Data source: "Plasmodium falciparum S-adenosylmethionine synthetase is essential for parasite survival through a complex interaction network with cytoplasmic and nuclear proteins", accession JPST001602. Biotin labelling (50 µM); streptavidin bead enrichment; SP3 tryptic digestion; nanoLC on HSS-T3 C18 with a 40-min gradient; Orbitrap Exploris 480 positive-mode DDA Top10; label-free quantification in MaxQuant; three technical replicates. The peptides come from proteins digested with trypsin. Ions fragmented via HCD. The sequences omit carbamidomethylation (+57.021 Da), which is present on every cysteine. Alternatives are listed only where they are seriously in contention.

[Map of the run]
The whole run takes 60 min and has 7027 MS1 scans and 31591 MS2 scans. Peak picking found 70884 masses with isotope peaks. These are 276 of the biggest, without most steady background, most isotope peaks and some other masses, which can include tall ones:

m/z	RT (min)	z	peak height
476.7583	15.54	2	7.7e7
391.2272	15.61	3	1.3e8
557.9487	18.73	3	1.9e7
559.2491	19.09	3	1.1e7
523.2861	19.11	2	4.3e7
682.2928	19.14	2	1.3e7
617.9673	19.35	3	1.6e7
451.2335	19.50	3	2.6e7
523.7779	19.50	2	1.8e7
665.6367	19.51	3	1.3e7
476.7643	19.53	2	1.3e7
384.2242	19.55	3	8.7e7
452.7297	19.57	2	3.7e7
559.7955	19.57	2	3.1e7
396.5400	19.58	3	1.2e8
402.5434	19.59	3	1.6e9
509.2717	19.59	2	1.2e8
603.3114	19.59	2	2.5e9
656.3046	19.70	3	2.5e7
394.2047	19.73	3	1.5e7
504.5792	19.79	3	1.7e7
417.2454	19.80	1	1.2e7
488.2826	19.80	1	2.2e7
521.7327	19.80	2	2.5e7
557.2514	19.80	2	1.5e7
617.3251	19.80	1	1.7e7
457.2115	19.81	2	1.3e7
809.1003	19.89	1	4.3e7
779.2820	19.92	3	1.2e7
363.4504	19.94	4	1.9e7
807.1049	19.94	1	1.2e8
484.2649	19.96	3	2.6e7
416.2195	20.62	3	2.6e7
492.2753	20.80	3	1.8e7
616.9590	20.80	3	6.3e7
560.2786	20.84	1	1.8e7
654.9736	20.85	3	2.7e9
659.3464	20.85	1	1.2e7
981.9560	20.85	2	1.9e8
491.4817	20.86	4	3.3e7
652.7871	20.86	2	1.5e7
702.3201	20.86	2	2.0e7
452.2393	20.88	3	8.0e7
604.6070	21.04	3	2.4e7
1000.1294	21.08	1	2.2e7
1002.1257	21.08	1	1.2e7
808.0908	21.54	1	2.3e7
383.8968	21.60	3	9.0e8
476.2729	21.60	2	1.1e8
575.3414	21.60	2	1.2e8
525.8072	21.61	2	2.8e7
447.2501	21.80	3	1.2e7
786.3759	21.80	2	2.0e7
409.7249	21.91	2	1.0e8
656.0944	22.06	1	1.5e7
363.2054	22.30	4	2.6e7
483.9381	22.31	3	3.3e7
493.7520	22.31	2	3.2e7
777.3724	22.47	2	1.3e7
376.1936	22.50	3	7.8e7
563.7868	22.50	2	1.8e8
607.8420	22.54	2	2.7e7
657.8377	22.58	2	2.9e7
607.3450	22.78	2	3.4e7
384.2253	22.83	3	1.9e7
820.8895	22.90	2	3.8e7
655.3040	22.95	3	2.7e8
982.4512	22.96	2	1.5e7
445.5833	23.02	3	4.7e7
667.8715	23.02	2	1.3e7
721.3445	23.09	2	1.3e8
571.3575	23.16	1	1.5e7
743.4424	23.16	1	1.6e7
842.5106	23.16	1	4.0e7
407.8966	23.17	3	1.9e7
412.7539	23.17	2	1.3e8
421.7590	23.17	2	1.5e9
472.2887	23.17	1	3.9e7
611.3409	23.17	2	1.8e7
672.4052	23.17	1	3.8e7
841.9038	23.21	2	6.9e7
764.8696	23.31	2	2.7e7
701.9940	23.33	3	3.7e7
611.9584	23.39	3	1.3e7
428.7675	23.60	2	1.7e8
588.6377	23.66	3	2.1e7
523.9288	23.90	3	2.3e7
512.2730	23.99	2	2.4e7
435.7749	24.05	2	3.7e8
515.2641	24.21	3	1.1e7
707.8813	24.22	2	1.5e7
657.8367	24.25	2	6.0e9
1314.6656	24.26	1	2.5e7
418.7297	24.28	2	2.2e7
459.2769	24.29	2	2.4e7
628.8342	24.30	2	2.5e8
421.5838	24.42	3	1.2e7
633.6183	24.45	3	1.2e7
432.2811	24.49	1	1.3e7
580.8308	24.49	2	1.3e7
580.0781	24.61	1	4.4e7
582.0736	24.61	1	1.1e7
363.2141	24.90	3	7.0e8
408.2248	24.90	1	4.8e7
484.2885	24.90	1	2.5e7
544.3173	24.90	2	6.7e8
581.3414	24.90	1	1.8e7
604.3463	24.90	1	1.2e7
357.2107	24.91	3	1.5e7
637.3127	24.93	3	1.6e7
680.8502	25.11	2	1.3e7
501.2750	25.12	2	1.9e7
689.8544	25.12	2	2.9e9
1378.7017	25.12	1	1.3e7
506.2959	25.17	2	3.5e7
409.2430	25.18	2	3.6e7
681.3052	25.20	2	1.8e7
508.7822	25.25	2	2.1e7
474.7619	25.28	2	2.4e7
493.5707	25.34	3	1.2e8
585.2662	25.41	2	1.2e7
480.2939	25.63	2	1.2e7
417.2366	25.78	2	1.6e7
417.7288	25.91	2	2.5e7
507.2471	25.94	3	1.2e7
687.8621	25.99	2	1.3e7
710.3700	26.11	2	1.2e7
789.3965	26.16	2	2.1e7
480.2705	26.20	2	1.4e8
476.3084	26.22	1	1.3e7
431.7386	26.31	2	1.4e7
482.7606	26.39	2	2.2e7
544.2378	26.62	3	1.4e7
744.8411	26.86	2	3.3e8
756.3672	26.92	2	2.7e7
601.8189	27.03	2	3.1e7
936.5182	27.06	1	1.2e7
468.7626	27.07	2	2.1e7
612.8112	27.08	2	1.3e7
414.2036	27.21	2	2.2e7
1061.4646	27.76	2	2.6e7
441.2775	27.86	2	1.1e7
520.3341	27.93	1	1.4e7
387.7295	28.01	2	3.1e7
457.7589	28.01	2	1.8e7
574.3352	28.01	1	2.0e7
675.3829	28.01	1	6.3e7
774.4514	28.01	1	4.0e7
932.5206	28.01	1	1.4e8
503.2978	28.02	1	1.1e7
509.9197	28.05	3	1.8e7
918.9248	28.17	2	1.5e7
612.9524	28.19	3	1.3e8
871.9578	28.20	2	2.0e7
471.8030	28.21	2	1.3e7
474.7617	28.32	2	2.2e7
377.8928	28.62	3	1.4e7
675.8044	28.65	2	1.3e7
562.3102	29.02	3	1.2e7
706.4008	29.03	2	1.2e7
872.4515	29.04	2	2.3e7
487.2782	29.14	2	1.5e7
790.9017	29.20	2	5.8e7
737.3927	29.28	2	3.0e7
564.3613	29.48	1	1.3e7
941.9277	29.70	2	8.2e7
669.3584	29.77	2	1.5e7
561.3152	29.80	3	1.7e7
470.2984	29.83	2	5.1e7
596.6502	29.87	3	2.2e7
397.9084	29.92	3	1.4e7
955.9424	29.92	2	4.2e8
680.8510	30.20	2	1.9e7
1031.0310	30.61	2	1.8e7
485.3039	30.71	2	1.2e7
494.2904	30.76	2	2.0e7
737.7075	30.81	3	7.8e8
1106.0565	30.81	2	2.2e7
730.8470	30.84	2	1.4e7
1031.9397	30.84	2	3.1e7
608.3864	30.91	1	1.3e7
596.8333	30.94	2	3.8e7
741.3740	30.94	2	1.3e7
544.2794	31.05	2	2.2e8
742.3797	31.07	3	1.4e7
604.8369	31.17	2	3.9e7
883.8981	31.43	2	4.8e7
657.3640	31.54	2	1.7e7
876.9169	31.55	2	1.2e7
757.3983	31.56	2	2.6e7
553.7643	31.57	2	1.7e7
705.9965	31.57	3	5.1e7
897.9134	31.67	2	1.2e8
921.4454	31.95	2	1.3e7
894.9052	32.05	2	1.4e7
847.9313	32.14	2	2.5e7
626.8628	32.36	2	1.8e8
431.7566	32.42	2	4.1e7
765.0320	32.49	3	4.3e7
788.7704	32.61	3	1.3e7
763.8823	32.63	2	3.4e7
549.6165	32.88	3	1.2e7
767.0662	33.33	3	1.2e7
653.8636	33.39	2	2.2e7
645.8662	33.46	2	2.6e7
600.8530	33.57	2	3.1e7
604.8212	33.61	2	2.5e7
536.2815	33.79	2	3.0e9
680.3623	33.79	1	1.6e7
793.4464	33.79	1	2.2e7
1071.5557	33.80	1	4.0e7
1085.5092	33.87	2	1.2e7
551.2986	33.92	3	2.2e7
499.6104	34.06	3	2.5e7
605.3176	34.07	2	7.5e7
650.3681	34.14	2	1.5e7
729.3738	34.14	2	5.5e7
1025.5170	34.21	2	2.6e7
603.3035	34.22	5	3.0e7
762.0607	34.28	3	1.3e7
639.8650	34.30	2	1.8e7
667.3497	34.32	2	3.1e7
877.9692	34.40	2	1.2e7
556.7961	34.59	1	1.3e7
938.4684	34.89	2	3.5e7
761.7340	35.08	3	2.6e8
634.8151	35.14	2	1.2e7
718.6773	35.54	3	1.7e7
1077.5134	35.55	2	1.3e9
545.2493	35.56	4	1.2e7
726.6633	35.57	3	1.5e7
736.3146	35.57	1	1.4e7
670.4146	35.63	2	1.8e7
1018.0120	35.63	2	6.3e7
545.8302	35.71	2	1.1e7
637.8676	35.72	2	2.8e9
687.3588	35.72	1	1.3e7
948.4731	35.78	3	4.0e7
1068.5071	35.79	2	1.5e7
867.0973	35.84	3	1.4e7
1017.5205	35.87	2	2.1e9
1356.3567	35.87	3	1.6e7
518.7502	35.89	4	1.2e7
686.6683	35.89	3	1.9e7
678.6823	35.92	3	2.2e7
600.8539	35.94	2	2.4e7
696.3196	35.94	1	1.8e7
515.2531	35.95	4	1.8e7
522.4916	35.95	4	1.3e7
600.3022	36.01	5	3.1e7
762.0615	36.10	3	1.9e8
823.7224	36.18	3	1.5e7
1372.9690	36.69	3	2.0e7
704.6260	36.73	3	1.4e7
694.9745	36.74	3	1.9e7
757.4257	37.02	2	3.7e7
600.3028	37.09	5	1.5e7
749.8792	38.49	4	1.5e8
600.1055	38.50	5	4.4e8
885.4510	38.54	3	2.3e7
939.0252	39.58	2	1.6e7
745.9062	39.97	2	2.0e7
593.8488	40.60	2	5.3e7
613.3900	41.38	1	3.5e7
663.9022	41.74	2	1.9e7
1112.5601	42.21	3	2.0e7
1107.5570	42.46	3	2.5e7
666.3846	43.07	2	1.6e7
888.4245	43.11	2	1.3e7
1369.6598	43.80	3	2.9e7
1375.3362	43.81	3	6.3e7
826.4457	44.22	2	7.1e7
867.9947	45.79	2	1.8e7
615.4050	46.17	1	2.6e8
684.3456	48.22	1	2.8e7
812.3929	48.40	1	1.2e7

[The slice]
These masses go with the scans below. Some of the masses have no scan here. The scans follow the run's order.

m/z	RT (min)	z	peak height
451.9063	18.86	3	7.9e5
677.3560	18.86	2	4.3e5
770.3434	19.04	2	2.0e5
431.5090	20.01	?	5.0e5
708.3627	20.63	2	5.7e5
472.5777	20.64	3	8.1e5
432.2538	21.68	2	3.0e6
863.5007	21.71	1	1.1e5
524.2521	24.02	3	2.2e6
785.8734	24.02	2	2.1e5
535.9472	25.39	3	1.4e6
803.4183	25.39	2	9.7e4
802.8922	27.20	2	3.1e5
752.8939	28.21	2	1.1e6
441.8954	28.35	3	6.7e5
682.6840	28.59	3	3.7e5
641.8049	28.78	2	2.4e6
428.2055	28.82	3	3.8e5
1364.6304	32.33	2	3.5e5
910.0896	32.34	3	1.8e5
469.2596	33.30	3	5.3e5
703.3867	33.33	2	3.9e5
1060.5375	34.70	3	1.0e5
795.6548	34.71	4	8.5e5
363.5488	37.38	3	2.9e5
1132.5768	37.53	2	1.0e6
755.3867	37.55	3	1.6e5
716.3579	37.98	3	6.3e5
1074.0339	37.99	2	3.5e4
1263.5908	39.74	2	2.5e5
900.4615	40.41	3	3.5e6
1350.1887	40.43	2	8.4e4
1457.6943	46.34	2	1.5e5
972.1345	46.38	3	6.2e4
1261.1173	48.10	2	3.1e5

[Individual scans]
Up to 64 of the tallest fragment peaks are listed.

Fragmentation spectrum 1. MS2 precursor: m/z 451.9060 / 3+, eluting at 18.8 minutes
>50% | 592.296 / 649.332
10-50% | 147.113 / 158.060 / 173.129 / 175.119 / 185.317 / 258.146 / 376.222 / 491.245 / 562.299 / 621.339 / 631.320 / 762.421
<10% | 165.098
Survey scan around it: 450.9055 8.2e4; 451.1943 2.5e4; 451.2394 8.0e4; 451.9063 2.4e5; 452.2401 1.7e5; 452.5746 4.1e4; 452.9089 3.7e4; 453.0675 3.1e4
Matched peaks:
147.11  y1 +K
376.22  y3 +TQ
491.25  y4 +D
592.30  y5 +T
562.30  b4
649.33  b5 +S
762.42  b6 +I
258.15  y2-NH3
631.32  b5-H2O
621.34  a5
Sequence: IRYESITDTQK [0.99]

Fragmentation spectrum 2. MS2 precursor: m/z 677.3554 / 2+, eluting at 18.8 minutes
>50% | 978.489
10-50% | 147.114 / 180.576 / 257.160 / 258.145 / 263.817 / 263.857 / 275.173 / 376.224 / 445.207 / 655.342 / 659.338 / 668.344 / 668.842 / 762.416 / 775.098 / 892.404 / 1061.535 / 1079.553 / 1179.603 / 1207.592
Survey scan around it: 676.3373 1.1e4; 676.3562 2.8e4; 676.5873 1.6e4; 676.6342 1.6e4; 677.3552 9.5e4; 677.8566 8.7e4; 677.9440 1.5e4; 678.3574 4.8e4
Same neutral mass as scan 1, in a different charge state and at about the same time. Recurring here: that scan's b6, y1 and y3.
Matched peaks:
147.11  y1 +K
275.17  y2 +Q
376.22  y3 +T
762.42  b6
978.49  b8 +TD
1079.55  b9 +T
1207.59  b10 +Q
258.15  y2-NH3
1061.54  b9-H2O
1179.60  a10
668.34  parent-H2O 2+
668.84  parent-NH3 2+
Sequence: IRYESITDTQK [0.90]

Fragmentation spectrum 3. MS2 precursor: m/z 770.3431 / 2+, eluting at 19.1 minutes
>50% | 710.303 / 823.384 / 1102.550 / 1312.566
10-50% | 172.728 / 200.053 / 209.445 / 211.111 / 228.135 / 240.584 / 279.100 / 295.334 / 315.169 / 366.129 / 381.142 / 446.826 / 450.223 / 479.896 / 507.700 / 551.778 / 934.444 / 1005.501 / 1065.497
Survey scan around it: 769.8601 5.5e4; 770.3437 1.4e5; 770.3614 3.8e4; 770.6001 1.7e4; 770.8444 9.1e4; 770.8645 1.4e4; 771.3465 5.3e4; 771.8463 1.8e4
Matched peaks:
450.22  y4
710.30  y6 +ME
823.38  y7 +I
1065.50  y9 +NQ
1312.57  y11 +SC
228.14  b2 +LN
315.17  b3 +S
934.44  y8-NH3
211.11  b2-NH3
Sequence: LNSCNQIMESSEK [0.99]

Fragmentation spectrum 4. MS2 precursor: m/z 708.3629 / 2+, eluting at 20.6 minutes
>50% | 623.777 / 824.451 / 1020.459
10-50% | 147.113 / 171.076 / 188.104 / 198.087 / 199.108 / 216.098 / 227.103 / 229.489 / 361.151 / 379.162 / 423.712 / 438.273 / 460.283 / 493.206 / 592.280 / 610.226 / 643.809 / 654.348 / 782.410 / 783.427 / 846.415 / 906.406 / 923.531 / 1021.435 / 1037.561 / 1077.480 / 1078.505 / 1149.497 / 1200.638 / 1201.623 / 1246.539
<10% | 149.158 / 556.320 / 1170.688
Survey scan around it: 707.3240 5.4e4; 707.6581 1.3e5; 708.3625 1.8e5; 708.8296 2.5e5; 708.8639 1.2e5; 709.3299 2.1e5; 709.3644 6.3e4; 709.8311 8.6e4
Matched peaks:
147.11  y1 +K
438.27  y3 +YK
654.35  y5 +TD
824.45  y7 +GI
923.53  y8 +V
1037.56  y9 +N
1200.64  y10 +Y
216.10  b2 +NT
379.16  b3 +Y
493.21  b4 +N
592.28  b5 +V
198.09  b2-H2O
361.15  b3-H2O
188.10  a2
Sequence: NTYNVGITDYKK [0.99]

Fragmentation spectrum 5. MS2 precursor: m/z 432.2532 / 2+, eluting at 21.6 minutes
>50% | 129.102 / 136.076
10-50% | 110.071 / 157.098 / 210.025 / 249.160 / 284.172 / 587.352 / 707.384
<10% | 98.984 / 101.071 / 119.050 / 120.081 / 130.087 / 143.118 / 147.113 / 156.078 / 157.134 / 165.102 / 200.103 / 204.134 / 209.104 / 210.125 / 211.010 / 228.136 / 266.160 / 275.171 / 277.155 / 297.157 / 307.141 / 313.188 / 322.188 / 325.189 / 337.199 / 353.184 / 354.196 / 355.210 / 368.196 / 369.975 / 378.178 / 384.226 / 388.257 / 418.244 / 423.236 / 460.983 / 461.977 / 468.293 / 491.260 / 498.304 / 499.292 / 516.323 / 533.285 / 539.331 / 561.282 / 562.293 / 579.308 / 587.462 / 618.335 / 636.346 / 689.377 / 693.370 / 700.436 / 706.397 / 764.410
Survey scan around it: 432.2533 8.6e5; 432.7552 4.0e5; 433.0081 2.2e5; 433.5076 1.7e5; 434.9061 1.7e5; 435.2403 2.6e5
Matched peaks:
147.11  y1 +K
204.13  y2 +G
275.17  y3 +A
388.26  y4 +L
587.35  y6 +AQ
700.44  y7 +L
277.16  b2 +YL
129.10  y1-H2O
130.09  y1-NH3
499.29  y5-NH3
249.16  a2
313.19  LAQ internal
384.23  AQLA internal
101.07  imm Q
136.08  imm Y
Sequence: YLAQLAGK [0.99]

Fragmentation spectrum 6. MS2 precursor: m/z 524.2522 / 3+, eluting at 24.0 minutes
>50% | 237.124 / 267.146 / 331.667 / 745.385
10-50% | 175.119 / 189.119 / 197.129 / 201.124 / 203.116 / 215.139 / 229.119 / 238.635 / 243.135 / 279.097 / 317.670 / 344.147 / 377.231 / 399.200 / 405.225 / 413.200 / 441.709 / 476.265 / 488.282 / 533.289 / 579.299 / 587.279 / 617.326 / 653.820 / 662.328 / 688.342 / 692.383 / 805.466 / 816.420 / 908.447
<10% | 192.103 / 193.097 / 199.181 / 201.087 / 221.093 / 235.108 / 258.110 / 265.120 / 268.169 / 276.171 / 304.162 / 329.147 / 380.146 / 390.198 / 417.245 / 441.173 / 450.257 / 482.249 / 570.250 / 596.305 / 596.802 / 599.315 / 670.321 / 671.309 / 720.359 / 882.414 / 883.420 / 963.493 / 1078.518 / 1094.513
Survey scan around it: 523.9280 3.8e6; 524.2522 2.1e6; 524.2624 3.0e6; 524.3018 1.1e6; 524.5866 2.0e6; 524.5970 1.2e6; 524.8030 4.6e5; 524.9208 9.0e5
Matched peaks:
587.28  y5
816.42  y7 +KT
963.49  y8 +F
482.25  y8 2+
1078.52  y9 +D
596.31  y10 2+ +L
653.82  y11 2+ +D
265.12  b2 +TY
380.15  b3 +D
883.42  b7
570.25  y5-NH3
670.32  y6-H2O
237.12  a2
596.80  y10 2+ isotope
Sequence: TYDLDFKTPNNDK [0.99]

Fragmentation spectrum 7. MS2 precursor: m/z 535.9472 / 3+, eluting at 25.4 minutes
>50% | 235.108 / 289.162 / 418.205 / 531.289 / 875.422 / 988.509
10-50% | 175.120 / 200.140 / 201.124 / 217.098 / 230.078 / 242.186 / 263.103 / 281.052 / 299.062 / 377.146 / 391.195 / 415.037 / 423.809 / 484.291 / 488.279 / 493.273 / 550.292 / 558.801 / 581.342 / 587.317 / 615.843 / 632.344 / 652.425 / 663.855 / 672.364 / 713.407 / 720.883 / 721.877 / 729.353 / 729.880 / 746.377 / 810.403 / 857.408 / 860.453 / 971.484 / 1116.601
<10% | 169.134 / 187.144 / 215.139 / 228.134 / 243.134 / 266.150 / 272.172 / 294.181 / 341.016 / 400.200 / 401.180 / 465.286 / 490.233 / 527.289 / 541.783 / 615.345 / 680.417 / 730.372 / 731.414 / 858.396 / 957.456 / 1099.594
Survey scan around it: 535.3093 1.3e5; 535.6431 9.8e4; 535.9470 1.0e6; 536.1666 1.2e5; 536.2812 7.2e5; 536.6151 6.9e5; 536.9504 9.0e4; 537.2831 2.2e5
Matched peaks:
175.12  y1 +R
289.16  y2 +N
418.21  y3 +E
531.29  y4 +I
266.15  y4 2+
632.34  y5 +T
746.38  y6 +N
875.42  y7 +E
988.51  y8 +L
1116.60  y9 +K
558.80  y9 2+
615.35  y10 2+ +I
672.36  y11 2+ +N
729.88  y12 2+ +D
263.10  b2 +FD
377.15  b3 +N
490.23  b4 +I
731.41  b6 +KL
860.45  b7 +E
400.20  y3-H2O
401.18  y3-NH3
729.35  y6-NH3
857.41  y7-H2O
858.40  y7-NH3
971.48  y8-NH3
550.29  y9-NH3 2+
663.86  y11-NH3 2+
720.88  y12-H2O 2+
713.41  b6-H2O
957.46  b8-NH3
235.11  a2
187.14  TI-CO internal
200.14  NI-CO internal
215.14  TI internal
228.13  NI internal
230.08  DN internal
242.19  IK internal
243.13  LE internal
615.84  y10 2+ isotope
Sequence: FDNIKLENTIENR [0.99]

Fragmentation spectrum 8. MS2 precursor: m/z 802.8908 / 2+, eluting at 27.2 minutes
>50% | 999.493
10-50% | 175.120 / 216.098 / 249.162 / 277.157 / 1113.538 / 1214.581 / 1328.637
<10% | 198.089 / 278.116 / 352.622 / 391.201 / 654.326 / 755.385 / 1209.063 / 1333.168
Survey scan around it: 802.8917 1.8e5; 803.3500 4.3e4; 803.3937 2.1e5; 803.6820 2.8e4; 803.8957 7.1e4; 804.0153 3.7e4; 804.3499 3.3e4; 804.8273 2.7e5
Matched peaks:
175.12  y1 +R
654.33  y5
999.49  y8 +PFT
1113.54  y9 +N
1214.58  y10 +T
1328.64  y11 +N
277.16  b2 +IY
391.20  b3 +N
249.16  a2
198.09  NT-H2O internal
216.10  NT internal
278.12  YN internal
Sequence: IYNTNPFTQTYSR [0.99]

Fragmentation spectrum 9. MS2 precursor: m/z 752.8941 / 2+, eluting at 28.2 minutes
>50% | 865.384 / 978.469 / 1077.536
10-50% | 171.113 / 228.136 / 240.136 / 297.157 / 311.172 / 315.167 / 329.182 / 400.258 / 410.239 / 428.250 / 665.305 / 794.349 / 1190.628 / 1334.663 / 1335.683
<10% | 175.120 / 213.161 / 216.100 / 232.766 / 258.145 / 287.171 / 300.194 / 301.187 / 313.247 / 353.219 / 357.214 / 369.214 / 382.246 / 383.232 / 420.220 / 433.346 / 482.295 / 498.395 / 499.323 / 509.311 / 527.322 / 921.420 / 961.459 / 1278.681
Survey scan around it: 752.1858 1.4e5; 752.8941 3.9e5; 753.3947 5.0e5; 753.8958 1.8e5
Matched peaks:
175.12  y1 +R
420.22  y4 +SGT
665.31  y6 +NM
794.35  y7 +E
865.38  y8 +A
978.47  y9 +I
1077.54  y10 +V
1190.63  y11 +L
1334.66  y13 +GS
171.11  b2 +VA
228.14  b3 +G
315.17  b4 +S
428.25  b5 +L
527.32  b6 +V
297.16  b4-H2O
410.24  b5-H2O
509.31  b6-H2O
287.17  a4
400.26  a5
499.32  a6
213.16  LV internal
216.10  AGS internal
240.14  GSL-H2O internal
258.15  GSL internal
300.19  SLV internal
329.18  AGSL internal
357.21  GSLV internal
Sequence: VAGSLVIAENMSGTR [0.99]

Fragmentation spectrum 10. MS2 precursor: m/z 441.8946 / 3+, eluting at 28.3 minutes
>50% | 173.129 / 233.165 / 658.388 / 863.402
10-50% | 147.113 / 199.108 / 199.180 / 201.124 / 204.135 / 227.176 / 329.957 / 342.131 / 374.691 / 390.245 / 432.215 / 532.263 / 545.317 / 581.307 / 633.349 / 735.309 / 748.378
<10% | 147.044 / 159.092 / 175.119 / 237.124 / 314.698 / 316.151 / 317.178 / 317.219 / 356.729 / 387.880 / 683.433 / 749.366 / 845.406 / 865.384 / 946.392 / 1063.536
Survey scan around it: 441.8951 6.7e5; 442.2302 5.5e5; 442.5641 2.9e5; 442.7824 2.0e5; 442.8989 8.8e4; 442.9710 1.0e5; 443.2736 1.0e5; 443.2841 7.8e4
Matched peaks:
147.11  y1 +K
390.25  y3 +SR
633.35  y5 +GW
317.18  y5 2+
748.38  y6 +D
374.69  y6 2+
863.40  y7 +D
532.26  y9 2+ +SL
233.17  a2
316.15  SLD internal
159.09  imm W
Sequence: FISLDDGWSRK [0.99]

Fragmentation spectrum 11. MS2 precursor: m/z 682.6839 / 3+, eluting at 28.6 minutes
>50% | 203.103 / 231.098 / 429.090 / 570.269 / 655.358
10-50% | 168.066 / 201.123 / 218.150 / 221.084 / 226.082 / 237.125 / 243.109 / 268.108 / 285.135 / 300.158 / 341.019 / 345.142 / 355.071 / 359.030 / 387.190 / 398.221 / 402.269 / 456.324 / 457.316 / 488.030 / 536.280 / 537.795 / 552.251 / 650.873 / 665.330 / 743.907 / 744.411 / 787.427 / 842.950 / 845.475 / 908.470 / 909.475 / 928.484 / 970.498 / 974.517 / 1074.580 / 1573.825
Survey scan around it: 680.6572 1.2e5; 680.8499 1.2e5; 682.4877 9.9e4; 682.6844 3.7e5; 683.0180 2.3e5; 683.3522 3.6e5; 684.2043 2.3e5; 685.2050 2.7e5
Matched peaks:
218.15  y2 +AK
402.27  y4 +AL
845.48  y8
1074.58  y10 +TQ
537.80  y10 2+
650.87  y12 2+ +LL
743.91  y14 2+ +GE
1573.83  y15 +S
787.43  y15 2+
908.47  y17 2+ +NQ
231.10  b2 +TE
345.14  b3 +N
201.12  y2-NH3
842.95  y16-NH3 2+
203.10  a2
300.16  GEL internal
387.19  SGEL internal
744.41  y14 2+ isotope
Sequence: TENQSGELLTQAEKDALAK [0.99]

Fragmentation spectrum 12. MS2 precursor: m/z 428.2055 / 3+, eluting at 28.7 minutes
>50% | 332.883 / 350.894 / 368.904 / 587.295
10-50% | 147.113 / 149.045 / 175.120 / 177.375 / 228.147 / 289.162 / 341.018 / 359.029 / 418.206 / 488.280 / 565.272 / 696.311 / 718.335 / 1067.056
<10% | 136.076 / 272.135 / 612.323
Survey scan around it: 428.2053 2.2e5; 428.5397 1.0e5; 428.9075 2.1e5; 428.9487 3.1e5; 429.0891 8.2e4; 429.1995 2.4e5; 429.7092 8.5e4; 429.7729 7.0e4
Matched peaks:
175.12  y1 +R
289.16  y2 +N
418.21  y3 +E
565.27  y4 +F
696.31  y5 +M
228.15  b2 +RA
587.30  b5 +PFD
718.34  b6 +M
272.14  y2-NH3
Sequence: RAPFDMFENR [0.99]

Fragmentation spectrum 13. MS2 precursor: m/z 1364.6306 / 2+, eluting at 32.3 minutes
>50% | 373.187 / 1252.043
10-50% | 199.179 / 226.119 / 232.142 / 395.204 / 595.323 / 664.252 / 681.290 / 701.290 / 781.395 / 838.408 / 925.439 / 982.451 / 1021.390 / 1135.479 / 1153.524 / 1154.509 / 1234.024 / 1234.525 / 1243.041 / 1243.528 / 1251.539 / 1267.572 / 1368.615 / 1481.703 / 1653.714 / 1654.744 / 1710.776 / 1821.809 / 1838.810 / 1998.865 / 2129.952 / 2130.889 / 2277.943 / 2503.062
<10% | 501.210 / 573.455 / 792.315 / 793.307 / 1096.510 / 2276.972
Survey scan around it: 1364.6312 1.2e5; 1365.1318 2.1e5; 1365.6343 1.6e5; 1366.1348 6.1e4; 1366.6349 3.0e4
Matched peaks:
232.14  y2 +GR
395.20  y3 +Y
595.32  y5 +SI
781.40  y7 +GE
838.41  y8 +G
925.44  y9 +S
982.45  y10 +G
1096.51  y11 +N
1153.52  y12 +G
1267.57  y13 +N
1368.62  y14 +T
1481.70  y15 +I
1710.78  y18 +GGD
1838.81  y19 +Q
1998.87  y20 +C
2276.97  y22 +FM
1251.54  y24 2+ +PQ
1821.81  y19-NH3
1243.04  y24-NH3 2+
199.18  a2
226.12  PQ internal
373.19  PQF internal
792.32  PQFMCQ internal
1252.04  y24 2+ isotope
Sequence: IIPQFMCQGGDITNGNGSGGESIYGR [0.99]

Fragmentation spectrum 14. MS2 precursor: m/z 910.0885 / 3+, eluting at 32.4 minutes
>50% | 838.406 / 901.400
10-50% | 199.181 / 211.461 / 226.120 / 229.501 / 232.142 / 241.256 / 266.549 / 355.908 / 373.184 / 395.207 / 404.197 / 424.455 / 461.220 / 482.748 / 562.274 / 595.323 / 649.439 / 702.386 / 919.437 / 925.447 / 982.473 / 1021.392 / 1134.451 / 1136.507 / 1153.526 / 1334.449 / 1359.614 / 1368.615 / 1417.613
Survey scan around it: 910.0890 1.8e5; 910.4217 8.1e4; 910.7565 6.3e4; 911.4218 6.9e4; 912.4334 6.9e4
Same neutral mass as scan 13, at another charge and at about the same time. Recurring here: that scan's y2, y3, y5, y8, y9, y10, y12 and y14.
Matched peaks:
232.14  y2 +GR
395.21  y3 +Y
595.32  y5 +SI
838.41  y8 +GGE
925.45  y9 +S
982.47  y10 +G
1153.53  y12 +GN
1368.62  y14 +TN
1136.51  y12-NH3
199.18  a2
Sequence: IIPQFMCQGGDITNGNGSGGESIYGR [0.90]

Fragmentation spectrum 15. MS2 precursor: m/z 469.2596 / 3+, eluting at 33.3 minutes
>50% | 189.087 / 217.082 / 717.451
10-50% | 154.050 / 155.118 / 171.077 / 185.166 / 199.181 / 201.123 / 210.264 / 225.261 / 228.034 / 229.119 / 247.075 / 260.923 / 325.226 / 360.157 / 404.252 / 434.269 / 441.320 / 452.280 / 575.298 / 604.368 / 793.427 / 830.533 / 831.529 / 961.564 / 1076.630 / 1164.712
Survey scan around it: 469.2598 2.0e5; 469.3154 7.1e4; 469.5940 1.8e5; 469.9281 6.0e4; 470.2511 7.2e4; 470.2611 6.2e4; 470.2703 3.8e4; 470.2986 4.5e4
Matched peaks:
404.25  y3 +KEK
604.37  y5 +SL
717.45  y6 +L
830.53  y7 +L
217.08  b2 +SE
189.09  a2
201.12  LS internal
229.12  ID internal
247.08  DM internal
360.16  IDM internal
831.53  y7 isotope
Sequence: SEIDMLLSLKEK [0.99]

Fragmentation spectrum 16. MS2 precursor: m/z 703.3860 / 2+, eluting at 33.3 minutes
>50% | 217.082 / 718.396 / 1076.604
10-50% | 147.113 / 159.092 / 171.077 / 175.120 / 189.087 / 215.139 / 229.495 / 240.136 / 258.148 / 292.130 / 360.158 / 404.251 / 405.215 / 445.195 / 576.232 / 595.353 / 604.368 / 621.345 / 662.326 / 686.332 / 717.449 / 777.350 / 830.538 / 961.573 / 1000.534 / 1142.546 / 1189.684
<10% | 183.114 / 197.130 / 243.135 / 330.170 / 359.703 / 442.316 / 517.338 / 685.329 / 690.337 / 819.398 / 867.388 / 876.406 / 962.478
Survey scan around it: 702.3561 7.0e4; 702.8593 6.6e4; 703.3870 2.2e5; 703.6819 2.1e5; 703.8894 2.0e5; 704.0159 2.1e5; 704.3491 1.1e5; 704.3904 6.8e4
Same neutral mass as scan 15, in a different charge state and at about the same time. Recurring here: scan 15's b2, y3, y5, y6 and y7.
Matched peaks:
147.11  y1 +K
404.25  y3 +KE
517.34  y4 +L
604.37  y5 +S
717.45  y6 +L
830.54  y7 +L
961.57  y8 +M
1076.60  y9 +D
1189.68  y10 +I
595.35  y10 2+
217.08  b2 +SE
330.17  b3 +I
445.20  b4 +D
576.23  b5 +M
258.15  y2-H2O
189.09  a2
215.14  EI-CO internal
243.14  EI internal
360.16  IDM internal
Sequence: SEIDMLLSLKEK [0.99]

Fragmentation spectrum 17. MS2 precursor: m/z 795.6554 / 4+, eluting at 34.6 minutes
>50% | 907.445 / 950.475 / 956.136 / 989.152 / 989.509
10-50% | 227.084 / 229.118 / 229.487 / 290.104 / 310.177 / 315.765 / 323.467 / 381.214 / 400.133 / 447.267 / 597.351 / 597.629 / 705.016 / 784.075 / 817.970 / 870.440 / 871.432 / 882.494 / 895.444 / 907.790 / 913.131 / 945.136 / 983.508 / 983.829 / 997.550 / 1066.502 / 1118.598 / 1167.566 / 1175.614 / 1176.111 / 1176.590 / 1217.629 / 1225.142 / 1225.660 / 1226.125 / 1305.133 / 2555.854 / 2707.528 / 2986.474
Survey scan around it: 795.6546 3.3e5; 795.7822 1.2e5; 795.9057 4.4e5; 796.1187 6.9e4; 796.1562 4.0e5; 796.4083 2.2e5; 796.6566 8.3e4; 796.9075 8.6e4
Matched peaks:
310.18  y2 +YK
381.21  y3 +A
817.97  y14 2+
882.49  y15 2+ +E
1118.60  y19 2+
1175.61  y20 2+ +N
784.08  y20 3+
1225.14  y21 2+ +V
1305.13  y22 2+ +C
870.44  y22 3+
913.13  y23 3+ +Q
956.14  y24 3+ +E
989.15  y25 3+ +V
1176.11  y20 2+ isotope
Sequence: TLVEQCVNNDKDELTVEERNLLSVAYK [0.90]

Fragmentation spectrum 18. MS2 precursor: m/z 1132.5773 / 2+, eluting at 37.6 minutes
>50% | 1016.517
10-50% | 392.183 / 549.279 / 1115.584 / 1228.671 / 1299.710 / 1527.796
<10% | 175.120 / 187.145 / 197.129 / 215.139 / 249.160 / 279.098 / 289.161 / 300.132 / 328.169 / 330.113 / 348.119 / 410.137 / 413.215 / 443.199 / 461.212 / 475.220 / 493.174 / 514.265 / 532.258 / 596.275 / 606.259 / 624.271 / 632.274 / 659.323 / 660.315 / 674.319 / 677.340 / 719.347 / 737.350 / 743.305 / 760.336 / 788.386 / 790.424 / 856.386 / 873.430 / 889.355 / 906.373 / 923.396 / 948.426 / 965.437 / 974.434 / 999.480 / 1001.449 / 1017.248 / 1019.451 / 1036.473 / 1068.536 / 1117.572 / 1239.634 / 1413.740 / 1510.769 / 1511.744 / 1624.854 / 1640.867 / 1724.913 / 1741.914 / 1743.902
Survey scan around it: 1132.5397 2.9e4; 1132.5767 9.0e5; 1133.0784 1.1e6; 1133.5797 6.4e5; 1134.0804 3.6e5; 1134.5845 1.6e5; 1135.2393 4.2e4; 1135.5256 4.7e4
Matched peaks:
175.12  y1 +R
289.16  y2 +N
549.28  y4 +PY
677.34  y5 +Q
790.42  y6 +I
1016.52  y8 +PE
1115.58  y9 +V
1228.67  y10 +L
1299.71  y11 +A
1413.74  y12 +N
1527.80  y13 +N
1640.87  y14 +I
1741.91  y15 +T
392.18  b3 +IYD
624.27  b5 +MT
737.35  b6 +I
965.44  b8 +NN
1036.47  b9 +A
532.26  y4-NH3
660.32  y5-NH3
999.48  y8-NH3
1510.77  y13-NH3
1724.91  y15-NH3
606.26  b5-H2O
719.35  b6-H2O
948.43  b8-NH3
1019.45  b9-NH3
249.16  a2
596.28  a5
187.15  TI-CO internal
197.13  VP internal
215.14  TI internal
279.10  YD internal
300.13  NNA internal
410.14  YDM internal
413.22  INNA internal
Sequence: IYDMTINNALVPEIQPYNR [0.99]

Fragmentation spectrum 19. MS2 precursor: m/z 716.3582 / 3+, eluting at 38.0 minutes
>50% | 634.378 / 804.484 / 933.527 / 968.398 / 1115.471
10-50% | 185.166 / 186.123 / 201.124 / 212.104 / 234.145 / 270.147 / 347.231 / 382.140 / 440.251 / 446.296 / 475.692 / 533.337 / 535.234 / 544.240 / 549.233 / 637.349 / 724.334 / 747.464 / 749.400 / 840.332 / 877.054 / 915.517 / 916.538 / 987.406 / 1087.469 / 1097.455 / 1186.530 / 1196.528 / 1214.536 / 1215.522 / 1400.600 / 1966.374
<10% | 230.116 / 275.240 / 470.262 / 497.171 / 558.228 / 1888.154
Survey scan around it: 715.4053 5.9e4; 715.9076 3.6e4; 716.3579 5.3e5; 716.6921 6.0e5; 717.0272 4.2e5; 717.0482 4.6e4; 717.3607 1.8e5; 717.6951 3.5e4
Matched peaks:
234.15  y2 +SK
347.23  y3 +L
446.30  y4 +V
533.34  y5 +S
634.38  y6 +T
747.46  y7 +I
804.48  y8 +G
933.53  y9 +E
230.12  b3 +GAT
724.33  b7
968.40  b9 +ED
1115.47  b10 +F
1214.54  b11 +V
1400.60  b13 +EG
915.52  y9-H2O
212.10  b3-H2O
475.69  b9-H2O 2+
1097.46  b10-H2O
549.23  b10-H2O 2+
1196.53  b11-H2O
1087.47  a10
201.12  LS internal
382.14  DHE internal
Sequence: GATEIDHEDFVEGITSVLSK [0.99]

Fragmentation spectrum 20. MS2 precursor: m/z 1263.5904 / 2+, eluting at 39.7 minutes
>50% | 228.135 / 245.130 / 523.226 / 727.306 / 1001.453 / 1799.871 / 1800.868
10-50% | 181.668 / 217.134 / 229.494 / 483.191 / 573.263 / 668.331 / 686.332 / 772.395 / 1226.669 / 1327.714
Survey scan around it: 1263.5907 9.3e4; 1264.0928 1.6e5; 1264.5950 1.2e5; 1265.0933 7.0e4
Matched peaks:
483.19  y3 +YDW
727.31  y5 +PF
228.14  b2 +VQ
686.33  b6
1226.67  b11
1327.71  b12 +T
1799.87  b16
668.33  b6-H2O
217.13  PF-CO internal
245.13  PF internal
1800.87  b16 isotope
Sequence: VQEDLTIADKITNENDPFYDW [0.90]

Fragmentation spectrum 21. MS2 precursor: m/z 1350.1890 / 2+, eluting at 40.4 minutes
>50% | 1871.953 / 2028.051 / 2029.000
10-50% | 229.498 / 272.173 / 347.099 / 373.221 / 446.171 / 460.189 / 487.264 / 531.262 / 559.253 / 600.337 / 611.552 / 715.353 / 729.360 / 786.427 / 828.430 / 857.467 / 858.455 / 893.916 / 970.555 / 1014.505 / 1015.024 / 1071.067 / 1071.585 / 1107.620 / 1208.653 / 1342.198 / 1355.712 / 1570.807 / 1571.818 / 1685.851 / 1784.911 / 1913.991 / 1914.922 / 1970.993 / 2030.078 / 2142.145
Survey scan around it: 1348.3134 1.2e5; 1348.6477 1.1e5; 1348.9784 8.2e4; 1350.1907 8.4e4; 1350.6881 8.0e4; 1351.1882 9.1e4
Matched peaks:
272.17  y2 +PR
373.22  y3 +T
487.26  y4 +N
600.34  y5 +I
786.43  y6 +W
857.47  y7 +A
970.56  y8 +L
1107.62  y9 +H
1208.65  y10 +T
1355.71  y11 +F
1570.81  y13 +SQ
1685.85  y14 +D
1784.91  y15 +V
1871.95  y16 +S
1970.99  y17 +V
2028.05  y18 +G
1014.51  y18 2+
1071.07  y19 2+ +L
460.19  b4
559.25  b5 +V
729.36  b7 +LG
828.43  b8 +V
531.26  a5
446.17  GCEV internal
1571.82  y13 isotope
Sequence: LGCEVLGVSVDSQFTHLAWINTPR [0.99]

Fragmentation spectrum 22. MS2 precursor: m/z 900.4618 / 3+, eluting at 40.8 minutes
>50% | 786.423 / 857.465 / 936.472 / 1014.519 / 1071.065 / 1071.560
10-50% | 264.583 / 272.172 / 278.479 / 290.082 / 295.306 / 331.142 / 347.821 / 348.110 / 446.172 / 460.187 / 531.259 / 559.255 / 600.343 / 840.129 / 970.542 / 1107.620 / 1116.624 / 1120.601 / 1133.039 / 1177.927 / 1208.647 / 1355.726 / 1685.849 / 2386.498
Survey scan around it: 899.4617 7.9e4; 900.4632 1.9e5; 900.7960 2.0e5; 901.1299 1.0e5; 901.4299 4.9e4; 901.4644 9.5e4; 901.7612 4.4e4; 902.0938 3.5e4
The same neutral mass as scan 21, at another charge and at about the same time. Shared peaks include scan 21's y6, y7, y8, y9, y10, y11, y14 and y19 2+.
Matched peaks:
272.17  y2 +PR
600.34  y5 +INT
786.42  y6 +W
857.47  y7 +A
970.54  y8 +L
1107.62  y9 +H
1208.65  y10 +T
1355.73  y11 +F
1685.85  y14 +DSQ
936.47  y16 2+ +SV
1071.07  y19 2+ +LGV
1120.60  y20 2+ +V
331.14  b3 +LGC
460.19  b4 +E
559.26  b5 +V
1014.52  b10
531.26  a5
290.08  CE internal
446.17  GCEV internal
1071.56  y19 2+ isotope
Sequence: LGCEVLGVSVDSQFTHLAWINTPR [0.99]

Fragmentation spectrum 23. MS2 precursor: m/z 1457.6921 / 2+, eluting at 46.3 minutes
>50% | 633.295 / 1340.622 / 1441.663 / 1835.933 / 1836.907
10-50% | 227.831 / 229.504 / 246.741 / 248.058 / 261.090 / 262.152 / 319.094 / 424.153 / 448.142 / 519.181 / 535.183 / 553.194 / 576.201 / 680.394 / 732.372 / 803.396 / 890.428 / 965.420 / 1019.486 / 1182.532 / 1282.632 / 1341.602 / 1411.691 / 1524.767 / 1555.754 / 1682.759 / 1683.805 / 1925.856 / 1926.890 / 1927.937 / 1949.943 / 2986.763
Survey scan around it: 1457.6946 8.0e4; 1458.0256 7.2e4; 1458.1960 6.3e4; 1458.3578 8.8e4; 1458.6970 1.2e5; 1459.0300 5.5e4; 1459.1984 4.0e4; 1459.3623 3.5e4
Matched peaks:
680.39  y6
1282.63  y11
1411.69  y12 +E
1524.77  y13 +I
1835.93  y16 +PDV
1949.94  y17 +N
424.15  b3 +EYM
553.19  b4 +E
965.42  b8
535.18  b4-H2O
Sequence: EYMEVEALNPDVIEDNMLEGLTVYK [0.90]

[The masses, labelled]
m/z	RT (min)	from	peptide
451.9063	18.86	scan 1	IRYESITDTQK
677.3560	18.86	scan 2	IRYESITDTQK
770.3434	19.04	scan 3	LNSCNQIMESSEK
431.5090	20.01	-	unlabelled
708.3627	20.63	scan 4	NTYNVGITDYKK
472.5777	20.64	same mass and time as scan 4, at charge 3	NTYNVGITDYKK
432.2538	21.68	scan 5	YLAQLAGK
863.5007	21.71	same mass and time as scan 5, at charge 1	YLAQLAGK
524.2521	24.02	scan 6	TYDLDFKTPNNDK
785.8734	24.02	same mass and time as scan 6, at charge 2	TYDLDFKTPNNDK
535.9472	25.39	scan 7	FDNIKLENTIENR
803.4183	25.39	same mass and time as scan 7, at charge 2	FDNIKLENTIENR
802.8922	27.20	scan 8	IYNTNPFTQTYSR
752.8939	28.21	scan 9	VAGSLVIAENMSGTR
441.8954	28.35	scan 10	FISLDDGWSRK
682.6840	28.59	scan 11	TENQSGELLTQAEKDALAK
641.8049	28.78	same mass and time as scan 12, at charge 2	RAPFDMFENR
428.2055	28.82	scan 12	RAPFDMFENR
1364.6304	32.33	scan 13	IIPQFMCQGGDITNGNGSGGESIYGR
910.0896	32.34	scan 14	IIPQFMCQGGDITNGNGSGGESIYGR
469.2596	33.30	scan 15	SEIDMLLSLKEK
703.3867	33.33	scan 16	SEIDMLLSLKEK
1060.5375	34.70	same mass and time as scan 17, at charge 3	TLVEQCVNNDKDELTVEERNLLSVAYK
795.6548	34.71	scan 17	TLVEQCVNNDKDELTVEERNLLSVAYK
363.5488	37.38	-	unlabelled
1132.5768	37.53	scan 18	IYDMTINNALVPEIQPYNR
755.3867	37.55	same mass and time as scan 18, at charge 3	IYDMTINNALVPEIQPYNR
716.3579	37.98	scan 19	GATEIDHEDFVEGITSVLSK
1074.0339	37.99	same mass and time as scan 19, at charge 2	GATEIDHEDFVEGITSVLSK
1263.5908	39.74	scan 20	VQEDLTIADKITNENDPFYDW
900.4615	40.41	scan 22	LGCEVLGVSVDSQFTHLAWINTPR
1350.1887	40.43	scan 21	LGCEVLGVSVDSQFTHLAWINTPR
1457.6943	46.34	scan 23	EYMEVEALNPDVIEDNMLEGLTVYK
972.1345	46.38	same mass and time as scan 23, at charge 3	EYMEVEALNPDVIEDNMLEGLTVYK
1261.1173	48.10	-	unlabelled